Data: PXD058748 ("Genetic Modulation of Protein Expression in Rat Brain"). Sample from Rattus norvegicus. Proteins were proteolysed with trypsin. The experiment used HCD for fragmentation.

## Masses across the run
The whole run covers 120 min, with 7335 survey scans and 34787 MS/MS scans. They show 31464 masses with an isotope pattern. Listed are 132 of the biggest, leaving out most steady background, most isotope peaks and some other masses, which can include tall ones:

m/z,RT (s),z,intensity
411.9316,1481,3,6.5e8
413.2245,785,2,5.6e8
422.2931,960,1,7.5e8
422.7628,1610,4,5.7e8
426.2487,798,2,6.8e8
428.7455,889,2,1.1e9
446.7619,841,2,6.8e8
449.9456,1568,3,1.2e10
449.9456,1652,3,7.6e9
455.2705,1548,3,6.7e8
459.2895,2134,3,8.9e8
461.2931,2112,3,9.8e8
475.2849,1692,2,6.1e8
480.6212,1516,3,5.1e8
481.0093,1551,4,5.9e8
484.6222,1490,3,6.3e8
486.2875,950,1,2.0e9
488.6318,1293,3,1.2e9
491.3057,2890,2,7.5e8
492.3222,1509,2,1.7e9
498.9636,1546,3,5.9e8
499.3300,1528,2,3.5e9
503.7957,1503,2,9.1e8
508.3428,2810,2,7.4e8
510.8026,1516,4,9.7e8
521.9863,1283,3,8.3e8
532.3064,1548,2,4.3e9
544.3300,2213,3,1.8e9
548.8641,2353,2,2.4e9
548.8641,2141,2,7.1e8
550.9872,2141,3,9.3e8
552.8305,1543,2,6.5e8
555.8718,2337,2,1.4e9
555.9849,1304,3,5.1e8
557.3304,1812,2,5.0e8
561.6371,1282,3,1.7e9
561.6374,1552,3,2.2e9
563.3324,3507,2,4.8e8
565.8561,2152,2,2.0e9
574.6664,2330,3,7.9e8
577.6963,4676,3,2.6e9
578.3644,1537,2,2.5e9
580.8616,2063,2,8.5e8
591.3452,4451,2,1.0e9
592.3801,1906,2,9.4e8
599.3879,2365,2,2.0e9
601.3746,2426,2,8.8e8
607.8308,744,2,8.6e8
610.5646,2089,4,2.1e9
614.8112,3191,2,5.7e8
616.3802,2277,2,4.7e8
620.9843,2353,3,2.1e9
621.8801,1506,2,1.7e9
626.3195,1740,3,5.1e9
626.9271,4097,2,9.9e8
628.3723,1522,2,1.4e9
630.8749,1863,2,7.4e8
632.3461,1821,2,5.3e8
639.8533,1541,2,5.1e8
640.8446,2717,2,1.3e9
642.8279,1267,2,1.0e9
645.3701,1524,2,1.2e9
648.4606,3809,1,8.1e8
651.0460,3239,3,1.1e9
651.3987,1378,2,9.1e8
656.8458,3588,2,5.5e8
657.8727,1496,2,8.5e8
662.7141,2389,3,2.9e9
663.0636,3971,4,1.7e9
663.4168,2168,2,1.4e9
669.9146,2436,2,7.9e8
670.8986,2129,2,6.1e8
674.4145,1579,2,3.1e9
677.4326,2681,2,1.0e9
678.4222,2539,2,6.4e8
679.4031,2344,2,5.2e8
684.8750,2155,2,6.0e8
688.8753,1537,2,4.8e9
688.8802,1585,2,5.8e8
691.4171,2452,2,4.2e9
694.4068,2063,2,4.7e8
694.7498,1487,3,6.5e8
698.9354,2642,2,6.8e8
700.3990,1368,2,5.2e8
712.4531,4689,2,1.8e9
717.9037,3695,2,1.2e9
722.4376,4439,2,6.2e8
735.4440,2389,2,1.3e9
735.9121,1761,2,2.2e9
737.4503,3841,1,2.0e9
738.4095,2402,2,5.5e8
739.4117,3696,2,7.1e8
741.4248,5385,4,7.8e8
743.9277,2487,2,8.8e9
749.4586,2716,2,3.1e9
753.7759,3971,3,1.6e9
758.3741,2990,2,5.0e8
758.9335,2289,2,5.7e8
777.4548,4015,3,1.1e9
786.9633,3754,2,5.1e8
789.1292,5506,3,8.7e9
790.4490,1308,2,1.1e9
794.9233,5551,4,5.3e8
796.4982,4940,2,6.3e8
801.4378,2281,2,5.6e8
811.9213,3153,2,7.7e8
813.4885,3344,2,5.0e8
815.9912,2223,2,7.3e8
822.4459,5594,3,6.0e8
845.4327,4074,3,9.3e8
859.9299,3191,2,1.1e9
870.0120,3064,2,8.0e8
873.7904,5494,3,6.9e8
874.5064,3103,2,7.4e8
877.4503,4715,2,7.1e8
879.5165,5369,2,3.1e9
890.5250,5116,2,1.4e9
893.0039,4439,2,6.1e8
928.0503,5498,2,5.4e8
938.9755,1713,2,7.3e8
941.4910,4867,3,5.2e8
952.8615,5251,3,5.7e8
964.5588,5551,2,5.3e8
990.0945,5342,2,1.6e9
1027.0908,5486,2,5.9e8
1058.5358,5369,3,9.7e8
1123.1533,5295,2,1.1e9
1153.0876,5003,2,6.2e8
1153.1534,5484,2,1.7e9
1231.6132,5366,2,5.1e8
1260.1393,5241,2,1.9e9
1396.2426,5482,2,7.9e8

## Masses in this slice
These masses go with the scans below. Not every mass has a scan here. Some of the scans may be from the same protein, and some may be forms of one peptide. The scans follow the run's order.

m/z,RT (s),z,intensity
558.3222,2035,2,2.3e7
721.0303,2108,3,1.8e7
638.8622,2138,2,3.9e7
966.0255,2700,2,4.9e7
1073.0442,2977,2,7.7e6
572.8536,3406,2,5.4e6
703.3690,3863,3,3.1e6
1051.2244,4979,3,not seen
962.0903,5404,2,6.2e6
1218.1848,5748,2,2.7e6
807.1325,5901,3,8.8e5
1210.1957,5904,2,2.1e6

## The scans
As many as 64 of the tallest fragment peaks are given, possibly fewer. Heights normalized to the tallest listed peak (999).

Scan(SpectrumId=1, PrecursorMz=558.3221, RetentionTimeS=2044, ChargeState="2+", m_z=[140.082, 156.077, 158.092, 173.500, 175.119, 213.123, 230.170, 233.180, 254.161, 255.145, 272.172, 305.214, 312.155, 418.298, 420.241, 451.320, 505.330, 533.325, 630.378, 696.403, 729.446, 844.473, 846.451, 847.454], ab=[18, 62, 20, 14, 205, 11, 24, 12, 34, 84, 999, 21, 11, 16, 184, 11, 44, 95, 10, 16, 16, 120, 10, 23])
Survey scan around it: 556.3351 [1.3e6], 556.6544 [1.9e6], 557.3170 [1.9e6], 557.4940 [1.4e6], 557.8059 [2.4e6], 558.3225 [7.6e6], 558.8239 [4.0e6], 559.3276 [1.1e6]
Peak labels:
175.12  y1
272.17  y2
696.40  y6
420.24  b1
533.33  b2
630.38  b3
729.45  b4
844.47  b5
158.09  y1-NH3
254.16  y2-H2O
255.15  y2-NH3
505.33  a2
312.16  internal-PVD
305.21  whole tag
Assignment: [TMTpro]-DLPVDPR (98%)

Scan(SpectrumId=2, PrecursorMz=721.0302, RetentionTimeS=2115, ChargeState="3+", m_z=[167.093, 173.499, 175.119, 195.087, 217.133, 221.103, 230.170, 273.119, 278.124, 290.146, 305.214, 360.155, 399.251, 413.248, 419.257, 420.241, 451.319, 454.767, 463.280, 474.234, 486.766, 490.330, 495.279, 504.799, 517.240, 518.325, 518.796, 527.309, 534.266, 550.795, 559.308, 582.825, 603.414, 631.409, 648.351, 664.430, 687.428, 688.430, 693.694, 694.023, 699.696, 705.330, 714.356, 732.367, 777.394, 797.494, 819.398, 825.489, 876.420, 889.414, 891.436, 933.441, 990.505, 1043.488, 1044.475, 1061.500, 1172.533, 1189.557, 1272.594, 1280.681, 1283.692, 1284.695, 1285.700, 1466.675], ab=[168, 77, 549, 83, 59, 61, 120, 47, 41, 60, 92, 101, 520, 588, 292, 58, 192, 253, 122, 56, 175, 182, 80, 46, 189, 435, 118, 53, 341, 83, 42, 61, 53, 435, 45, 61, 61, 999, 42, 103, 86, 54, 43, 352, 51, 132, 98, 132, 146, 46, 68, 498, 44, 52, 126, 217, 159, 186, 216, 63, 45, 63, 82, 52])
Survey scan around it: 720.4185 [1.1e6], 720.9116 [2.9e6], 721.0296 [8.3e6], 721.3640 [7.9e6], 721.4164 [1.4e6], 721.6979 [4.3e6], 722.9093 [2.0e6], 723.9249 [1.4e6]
Peak labels:
175.12  y1
290.15  y2
534.27  y4
732.37  y6
819.40  y7
876.42  y8
933.44  y9
1061.50  y10
1189.56  y11
419.26  b1
518.33  b2
631.41  b3
688.43  b4
825.49  b5
413.25  b5++
486.77  b6++
550.80  b7++
273.12  y2-NH3
517.24  y4-NH3
714.36  y6-H2O
1043.49  y10-H2O
1044.48  y10-NH3
1172.53  y11-NH3
1272.59  y12-CH4SO
1466.68  y14-CH4SO
490.33  a2
603.41  a3
797.49  a5
699.70  p-CH4SO+++
167.09  internal-GH-CO
195.09  internal-GH
360.16  internal-PFD
305.21  whole tag
Assignment: [TMTpro]-NVLGHM[Oxidation]QQGGSPTPFDR (99%)
Likely interfering peptide: [TMTpro]-DDLENVK[TMTpro], charge 2, m/z 720.91; its peaks: y1 451.32, b3 648.35, y3 664.43, b4 777.39, b5 891.44, b6 990.51

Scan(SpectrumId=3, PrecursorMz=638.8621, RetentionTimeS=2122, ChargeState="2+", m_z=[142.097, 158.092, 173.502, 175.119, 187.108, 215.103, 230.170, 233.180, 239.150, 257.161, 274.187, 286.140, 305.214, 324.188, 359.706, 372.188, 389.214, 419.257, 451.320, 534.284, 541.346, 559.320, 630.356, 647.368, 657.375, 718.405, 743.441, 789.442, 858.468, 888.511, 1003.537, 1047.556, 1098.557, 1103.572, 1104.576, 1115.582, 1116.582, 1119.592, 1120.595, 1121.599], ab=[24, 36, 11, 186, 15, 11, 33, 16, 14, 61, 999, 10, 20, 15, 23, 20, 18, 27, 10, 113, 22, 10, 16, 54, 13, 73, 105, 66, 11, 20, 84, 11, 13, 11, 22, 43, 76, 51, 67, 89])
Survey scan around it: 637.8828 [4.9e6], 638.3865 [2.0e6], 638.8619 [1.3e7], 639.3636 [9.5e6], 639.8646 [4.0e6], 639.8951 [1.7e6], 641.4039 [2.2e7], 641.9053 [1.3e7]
Peak labels:
175.12  y1
274.19  y2
389.21  y3
559.32  y5
630.36  y6
743.44  y7
858.47  y8
419.26  b1
534.28  b2
647.37  b3
718.41  b4
789.44  b5
888.51  b6
1003.54  b7
158.09  y1-NH3
257.16  y2-NH3
372.19  y3-NH3
187.11  internal-VD-CO
215.10  internal-VD
286.14  internal-AVD
305.21  whole tag
Assignment: [TMTpro]-NDLAAVDVR (99%)

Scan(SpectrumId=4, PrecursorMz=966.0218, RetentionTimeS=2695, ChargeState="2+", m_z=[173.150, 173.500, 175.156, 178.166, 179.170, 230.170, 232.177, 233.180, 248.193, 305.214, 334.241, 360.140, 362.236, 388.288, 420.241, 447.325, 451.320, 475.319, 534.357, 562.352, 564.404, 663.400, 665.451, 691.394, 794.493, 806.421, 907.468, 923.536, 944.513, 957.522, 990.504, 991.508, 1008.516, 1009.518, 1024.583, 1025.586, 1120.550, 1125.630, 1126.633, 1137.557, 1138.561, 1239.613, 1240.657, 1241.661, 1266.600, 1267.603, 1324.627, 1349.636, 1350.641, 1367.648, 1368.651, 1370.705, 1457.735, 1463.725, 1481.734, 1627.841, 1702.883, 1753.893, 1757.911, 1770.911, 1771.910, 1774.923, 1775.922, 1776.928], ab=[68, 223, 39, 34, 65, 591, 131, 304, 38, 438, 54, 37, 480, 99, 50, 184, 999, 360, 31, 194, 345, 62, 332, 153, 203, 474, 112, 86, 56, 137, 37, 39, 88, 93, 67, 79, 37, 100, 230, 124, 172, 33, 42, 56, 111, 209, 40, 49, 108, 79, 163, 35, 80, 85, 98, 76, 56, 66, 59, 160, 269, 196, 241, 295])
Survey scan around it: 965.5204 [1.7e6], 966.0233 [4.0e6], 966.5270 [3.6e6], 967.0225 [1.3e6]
Peak labels:
451.32  y1
564.40  y2
665.45  y3
794.49  y4
923.54  y5
1024.58  y6
1125.63  y7
1240.66  y8
362.24  b1
475.32  b2
562.35  b3
691.39  b4
806.42  b5
907.47  b6
1008.52  b7
1137.56  b8
1266.60  b9
1367.65  b10
990.50  b7-H2O
1349.64  b10-H2O
334.24  a1
447.33  a2
534.36  a3
663.40  a4
360.14  internal-TEE
305.21  whole tag
991.51  b7-H2O iso1
1009.52  b7 iso1
1025.59  y6 iso1
1138.56  b8 iso1
1241.66  y8 iso1
Assignment: [TMTpro]-GLSEDTTEETLK[TMTpro] (99%)

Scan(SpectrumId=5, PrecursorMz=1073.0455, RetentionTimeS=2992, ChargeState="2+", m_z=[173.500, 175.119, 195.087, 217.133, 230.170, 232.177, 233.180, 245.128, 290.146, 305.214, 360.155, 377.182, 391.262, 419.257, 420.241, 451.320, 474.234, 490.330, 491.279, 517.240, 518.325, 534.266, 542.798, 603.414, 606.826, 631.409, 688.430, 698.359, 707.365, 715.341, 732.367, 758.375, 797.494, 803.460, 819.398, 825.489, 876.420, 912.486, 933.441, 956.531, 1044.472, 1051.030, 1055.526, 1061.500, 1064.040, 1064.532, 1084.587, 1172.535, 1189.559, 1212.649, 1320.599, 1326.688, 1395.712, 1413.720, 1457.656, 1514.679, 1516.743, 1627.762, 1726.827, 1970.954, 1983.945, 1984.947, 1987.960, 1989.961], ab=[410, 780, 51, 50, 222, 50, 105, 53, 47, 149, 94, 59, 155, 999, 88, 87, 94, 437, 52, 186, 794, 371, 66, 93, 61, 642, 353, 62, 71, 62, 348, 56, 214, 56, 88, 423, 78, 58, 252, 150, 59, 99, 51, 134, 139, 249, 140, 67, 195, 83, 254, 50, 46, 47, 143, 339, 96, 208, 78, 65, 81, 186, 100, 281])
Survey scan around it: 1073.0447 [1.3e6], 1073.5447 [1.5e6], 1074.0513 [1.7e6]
Against scan 2, this peptide measures about 15.99 Da lighter. Shared peaks include that scan's y2, y4, y6, y7, y8, y9, y10 and y11.
Peak labels:
175.12  y1
290.15  y2
534.27  y4
732.37  y6
819.40  y7
876.42  y8
933.44  y9
1061.50  y10
1189.56  y11
1320.60  y12
1457.66  y13
1514.68  y14
1627.76  y15
1726.83  y16
419.26  b1
518.33  b2
631.41  b3
688.43  b4
825.49  b5
956.53  b6
1084.59  b7
1212.65  b8
606.83  b8++
1326.69  b10
1413.72  b11
707.37  b11++
1970.95  b16
517.24  y4-NH3
715.34  y6-NH3
1044.47  y10-NH3
1172.54  y11-NH3
1395.71  b11-H2O
698.36  b11-H2O++
391.26  a1
490.33  a2
603.41  a3
797.49  a5
1064.04  p-H2O++
1064.53  p-NH3++
195.09  internal-GH
217.13  internal-PF-CO
245.13  internal-PF
360.16  internal-PFD
305.21  whole tag
Assignment: [TMTpro]-NVLGHMQQGGSPTPFDR (99%)

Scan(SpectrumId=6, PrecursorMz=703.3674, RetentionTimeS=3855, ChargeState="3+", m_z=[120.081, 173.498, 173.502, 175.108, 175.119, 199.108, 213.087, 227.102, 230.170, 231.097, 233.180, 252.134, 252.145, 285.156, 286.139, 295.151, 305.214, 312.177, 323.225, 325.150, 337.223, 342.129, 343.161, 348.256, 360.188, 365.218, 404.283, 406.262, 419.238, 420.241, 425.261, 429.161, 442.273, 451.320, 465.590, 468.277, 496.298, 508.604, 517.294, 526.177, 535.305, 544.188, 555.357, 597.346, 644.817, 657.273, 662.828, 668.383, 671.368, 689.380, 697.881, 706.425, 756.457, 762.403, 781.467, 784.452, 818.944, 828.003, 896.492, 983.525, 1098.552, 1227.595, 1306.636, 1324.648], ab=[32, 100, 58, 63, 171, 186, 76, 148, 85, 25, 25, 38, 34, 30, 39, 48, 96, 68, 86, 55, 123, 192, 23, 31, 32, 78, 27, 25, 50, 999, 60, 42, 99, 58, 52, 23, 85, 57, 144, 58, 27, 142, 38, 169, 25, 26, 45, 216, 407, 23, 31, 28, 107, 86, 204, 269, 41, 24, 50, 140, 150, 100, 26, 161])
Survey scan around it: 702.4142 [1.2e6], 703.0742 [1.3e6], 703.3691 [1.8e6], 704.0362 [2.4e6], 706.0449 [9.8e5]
Peak labels:
175.12  y1
312.18  y2
425.26  y3
496.30  y4
597.35  y5
668.38  y6
781.47  y7
896.49  y8
983.53  y9
1098.55  y10
1227.60  y11
1324.65  y12
662.83  y12++
420.24  b1
517.29  b2
671.37  b4
784.45  b5
295.15  y2-NH3
1306.64  y12-H2O
756.46  a5
199.11  internal-PE-CO
227.10  internal-PE
252.13  internal-PPG
342.13  internal-PED
365.22  internal-PPGL
429.16  internal-PEDS
544.19  internal-PEDSD
657.27  internal-PEDSDL
305.21  whole tag
Assignment: [TMTpro]-DPPGLPEDSDLATALHR (99%)

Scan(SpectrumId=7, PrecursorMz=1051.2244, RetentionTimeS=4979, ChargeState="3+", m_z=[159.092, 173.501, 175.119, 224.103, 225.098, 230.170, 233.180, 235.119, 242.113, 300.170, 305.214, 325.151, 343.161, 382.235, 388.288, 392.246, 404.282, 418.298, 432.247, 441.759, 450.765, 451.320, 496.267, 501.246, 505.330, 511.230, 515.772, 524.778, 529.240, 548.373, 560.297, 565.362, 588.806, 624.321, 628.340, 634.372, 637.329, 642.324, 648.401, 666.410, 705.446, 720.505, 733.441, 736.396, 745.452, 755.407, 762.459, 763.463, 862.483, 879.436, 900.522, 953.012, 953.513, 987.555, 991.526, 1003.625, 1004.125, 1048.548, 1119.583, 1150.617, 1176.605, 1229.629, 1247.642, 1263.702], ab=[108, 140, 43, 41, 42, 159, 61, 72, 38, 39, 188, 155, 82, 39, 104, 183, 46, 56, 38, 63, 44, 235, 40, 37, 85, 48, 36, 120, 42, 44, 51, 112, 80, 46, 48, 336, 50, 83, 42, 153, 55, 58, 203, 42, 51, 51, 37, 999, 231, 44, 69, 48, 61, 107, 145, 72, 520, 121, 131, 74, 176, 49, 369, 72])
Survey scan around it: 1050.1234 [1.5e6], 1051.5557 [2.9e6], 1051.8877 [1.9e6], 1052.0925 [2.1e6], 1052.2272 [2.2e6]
Peak labels:
451.32  y1
565.36  y2
666.41  y3
763.46  y4
382.24  y4++
900.52  y5
450.77  y5++
987.56  y6
1150.62  y7
1263.70  y8
953.01  y14++
392.25  b1
505.33  b2
634.37  b3
733.44  b4
862.48  b5
991.53  b6
1048.55  b7
1119.58  b8
1176.61  b9
1247.64  b10
648.40  y3-H2O
745.45  y4-H2O
441.76  y5-H2O++
1229.63  b10-H2O
705.45  a4
224.10  internal-PSG-H2O
225.10  internal-SH
235.12  internal-HP
242.11  internal-PSG
300.17  internal-WL
343.16  internal-PSGT
501.25  internal-LYSH
529.24  internal-PSGTW
642.32  internal-PSGTWL
159.09  imm. W
305.21  whole tag
953.51  y14++ iso1
Assignment: [TMTpro]-SLEVEEGAGAPSGTWLLYSHPTNK[TMTpro] (99%)

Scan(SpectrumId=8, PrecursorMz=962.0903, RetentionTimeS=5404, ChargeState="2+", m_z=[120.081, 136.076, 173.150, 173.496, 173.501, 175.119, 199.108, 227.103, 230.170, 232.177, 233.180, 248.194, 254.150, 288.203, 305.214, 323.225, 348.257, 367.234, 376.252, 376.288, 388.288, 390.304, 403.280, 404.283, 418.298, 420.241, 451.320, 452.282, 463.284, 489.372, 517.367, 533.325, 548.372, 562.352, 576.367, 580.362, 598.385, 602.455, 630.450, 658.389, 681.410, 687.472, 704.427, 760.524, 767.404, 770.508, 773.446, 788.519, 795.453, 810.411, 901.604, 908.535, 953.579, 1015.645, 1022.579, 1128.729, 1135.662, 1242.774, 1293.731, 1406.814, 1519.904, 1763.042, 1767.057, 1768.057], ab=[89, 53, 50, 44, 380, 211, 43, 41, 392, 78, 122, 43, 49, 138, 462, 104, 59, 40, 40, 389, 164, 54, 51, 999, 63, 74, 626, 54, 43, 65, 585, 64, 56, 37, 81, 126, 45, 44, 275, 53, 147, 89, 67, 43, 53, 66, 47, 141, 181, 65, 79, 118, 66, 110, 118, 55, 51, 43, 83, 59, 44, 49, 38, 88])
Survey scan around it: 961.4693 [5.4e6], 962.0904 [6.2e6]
Peak labels:
451.32  y1
580.36  y2
681.41  y3
795.45  y4
908.54  y5
1022.58  y6
1135.66  y7
1293.73  y9
1406.81  y10
1519.90  y11
404.28  b1
517.37  b2
630.45  b3
687.47  b4
788.52  b5
901.60  b6
1015.65  b7
1128.73  b8
1242.77  b9
562.35  y2-H2O
770.51  b5-H2O
376.29  a1
489.37  a2
602.46  a3
760.52  a5
953.58  p-NH3++
305.21  whole tag
Assignment: [TMTpro]-VILGTLNLNTEK[TMTpro] (99%)

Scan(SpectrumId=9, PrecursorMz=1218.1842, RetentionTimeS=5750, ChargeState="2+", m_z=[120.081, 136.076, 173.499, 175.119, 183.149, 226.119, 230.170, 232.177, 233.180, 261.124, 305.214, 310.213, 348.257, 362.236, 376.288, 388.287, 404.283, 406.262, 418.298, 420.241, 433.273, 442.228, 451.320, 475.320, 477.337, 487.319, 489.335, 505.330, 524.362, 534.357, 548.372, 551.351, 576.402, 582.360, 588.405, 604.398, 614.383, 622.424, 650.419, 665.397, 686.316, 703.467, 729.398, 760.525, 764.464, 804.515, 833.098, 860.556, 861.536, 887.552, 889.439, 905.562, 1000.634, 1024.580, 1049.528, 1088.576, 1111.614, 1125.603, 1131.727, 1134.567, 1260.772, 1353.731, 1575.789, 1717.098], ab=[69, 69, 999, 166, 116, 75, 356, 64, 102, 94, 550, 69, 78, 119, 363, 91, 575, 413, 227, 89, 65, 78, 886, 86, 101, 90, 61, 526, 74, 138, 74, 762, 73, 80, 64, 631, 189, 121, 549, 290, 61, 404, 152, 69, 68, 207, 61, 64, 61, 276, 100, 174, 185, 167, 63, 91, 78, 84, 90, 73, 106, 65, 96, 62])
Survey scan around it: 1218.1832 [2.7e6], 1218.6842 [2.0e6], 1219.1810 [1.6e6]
Peak labels:
451.32  y1
582.36  y2
729.40  y3
1088.58  y6
406.26  b1
505.33  b2
604.40  b3
703.47  b4
804.52  b5
905.56  b6
1131.73  b8
1260.77  b9
665.40  y3-CH4SO
764.46  y4-CH4SO
1024.58  y6-CH4SO
1111.61  y7-CH4SO
487.32  b2-H2O
887.55  b6-H2O
1000.63  b7-H2O
477.34  a2
576.40  a3
136.08  imm. Y
305.21  whole tag
Assignment: [TMTpro]-TVVVTTILESPYVM[Oxidation]MK[TMTpro] (85%)

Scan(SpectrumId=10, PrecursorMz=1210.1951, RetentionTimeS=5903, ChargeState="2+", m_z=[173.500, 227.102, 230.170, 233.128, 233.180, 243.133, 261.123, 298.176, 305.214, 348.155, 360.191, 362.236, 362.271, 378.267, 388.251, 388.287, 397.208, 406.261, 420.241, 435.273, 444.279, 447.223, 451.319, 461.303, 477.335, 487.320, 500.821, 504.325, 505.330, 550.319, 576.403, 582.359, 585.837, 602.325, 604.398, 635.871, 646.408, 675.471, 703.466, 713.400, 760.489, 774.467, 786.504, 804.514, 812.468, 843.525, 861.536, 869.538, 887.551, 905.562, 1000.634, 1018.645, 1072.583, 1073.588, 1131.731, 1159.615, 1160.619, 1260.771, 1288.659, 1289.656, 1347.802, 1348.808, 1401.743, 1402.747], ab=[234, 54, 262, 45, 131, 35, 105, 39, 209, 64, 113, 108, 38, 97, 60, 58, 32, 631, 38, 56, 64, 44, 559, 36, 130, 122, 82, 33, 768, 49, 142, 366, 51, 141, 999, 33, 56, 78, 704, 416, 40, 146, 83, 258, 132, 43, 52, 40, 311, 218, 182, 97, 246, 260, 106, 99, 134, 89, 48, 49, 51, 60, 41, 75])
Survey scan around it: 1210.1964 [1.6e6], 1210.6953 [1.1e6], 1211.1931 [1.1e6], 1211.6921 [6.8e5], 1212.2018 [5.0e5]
Relative to scan 9, the neutral mass is about 15.98 Da lighter. The peaks in common include scan 9's b3, b4, b5, b6, b8, b9, y1 and y2. Moved by the same mass: scan 9's y6 to 1072.58.
Peak labels:
451.32  y1
582.36  y2
713.40  y3
812.47  y4
1072.58  y6
1159.62  y7
1288.66  y8
1401.74  y9
406.26  b1
505.33  b2
604.40  b3
703.47  b4
804.51  b5
905.56  b6
1018.65  b7
1131.73  b8
1260.77  b9
1347.80  b10
487.32  b2-H2O
786.50  b5-H2O
887.55  b6-H2O
1000.63  b7-H2O
378.27  a1
477.34  a2
576.40  a3
675.47  a4
233.13  internal-PY-CO
243.13  internal-LE
261.12  internal-PY
348.16  internal-SPY
360.19  internal-PYV
447.22  internal-SPYV
305.21  whole tag
1073.59  y6 iso1
1160.62  y7 iso1
1289.66  y8 iso1
1348.81  b10 iso1
Assignment: [TMTpro]-TVVVTTILESPYVMMK[TMTpro] (99%)

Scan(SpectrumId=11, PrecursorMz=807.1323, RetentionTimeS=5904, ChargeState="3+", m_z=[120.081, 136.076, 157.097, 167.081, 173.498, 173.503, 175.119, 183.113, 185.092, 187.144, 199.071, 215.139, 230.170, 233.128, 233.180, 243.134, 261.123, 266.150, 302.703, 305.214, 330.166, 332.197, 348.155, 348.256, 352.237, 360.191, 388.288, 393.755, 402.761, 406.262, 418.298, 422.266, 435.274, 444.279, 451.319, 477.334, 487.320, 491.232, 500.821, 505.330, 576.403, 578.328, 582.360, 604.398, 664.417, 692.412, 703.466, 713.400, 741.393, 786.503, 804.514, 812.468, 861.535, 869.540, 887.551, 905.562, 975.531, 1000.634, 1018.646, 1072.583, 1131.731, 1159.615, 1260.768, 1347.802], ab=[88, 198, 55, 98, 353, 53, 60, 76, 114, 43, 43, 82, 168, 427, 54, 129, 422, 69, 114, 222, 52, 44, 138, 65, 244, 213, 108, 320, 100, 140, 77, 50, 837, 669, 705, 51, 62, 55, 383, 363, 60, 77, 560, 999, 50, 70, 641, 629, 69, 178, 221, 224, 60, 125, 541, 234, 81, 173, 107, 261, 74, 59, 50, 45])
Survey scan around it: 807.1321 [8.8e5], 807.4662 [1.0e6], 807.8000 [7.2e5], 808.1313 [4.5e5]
The same neutral mass as scan 10, at another charge and at about the same time. Shared peaks include scan 10's b9, b10, y1, y2, y3, y4, y6 and y7.
Peak labels:
451.32  y1
582.36  y2
713.40  y3
812.47  y4
975.53  y5
1072.58  y6
1159.62  y7
406.26  b1
505.33  b2
604.40  b3
703.47  b4
804.51  b5
905.56  b6
1018.65  b7
1131.73  b8
1260.77  b9
1347.80  b10
487.32  b2-H2O
786.50  b5-H2O
887.55  b6-H2O
1000.63  b7-H2O
477.33  a2
576.40  a3
157.10  internal-SP-CO
167.08  internal-SP-H2O
185.09  internal-SP
187.14  internal-TI-CO
215.14  internal-TI
233.13  internal-PY-CO
243.13  internal-LE
261.12  internal-PY
330.17  internal-LES
348.16  internal-SPY
360.19  internal-PYV
491.23  internal-PYVM
136.08  imm. Y
305.21  whole tag
Assignment: [TMTpro]-TVVVTTILESPYVMMK[TMTpro] (99%)

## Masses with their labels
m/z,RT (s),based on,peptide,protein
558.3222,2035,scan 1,[TMTpro]-DLPVDPR,Mia3
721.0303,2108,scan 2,[TMTpro]-NVLGHM[Oxidation]QQGGSPTPFDR,a variant or close relative of Pfkm
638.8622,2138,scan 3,[TMTpro]-NDLAAVDVR,Ncl
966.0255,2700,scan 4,[TMTpro]-GLSEDTTEETLK[TMTpro],Ncl
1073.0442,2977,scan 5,[TMTpro]-NVLGHMQQGGSPTPFDR,a variant or close relative of Pfkm
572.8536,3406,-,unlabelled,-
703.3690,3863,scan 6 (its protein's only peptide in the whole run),[TMTpro]-DPPGLPEDSDLATALHR,Trak2 (rests on one peptide)
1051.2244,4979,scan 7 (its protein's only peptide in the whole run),[TMTpro]-SLEVEEGAGAPSGTWLLYSHPTNK[TMTpro],Neu3 (rests on one peptide)
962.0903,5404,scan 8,[TMTpro]-VILGTLNLNTEK[TMTpro],Mia3
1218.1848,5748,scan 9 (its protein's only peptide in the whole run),[TMTpro]-TVVVTTILESPYVM[Oxidation]MK[TMTpro],Gria2 (rests on one peptide)
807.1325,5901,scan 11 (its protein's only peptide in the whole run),[TMTpro]-TVVVTTILESPYVMMK[TMTpro],Gria2 (rests on one peptide)
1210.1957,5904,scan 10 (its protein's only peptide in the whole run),[TMTpro]-TVVVTTILESPYVMMK[TMTpro],Gria2 (rests on one peptide)

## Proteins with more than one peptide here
- Scans 1 and 8: 2 peptides of MIA SH3 domain ER export factor 3 (Mia3, A0ABK0LMS4). These scans cover residues 751-762 and 1887-1893 of its 1968 residues.
- Scans 3 and 4: 2 peptides of Nucleolin (Ncl, P13383). These scans cover residues 338-346 and 581-592 of its 713 residues.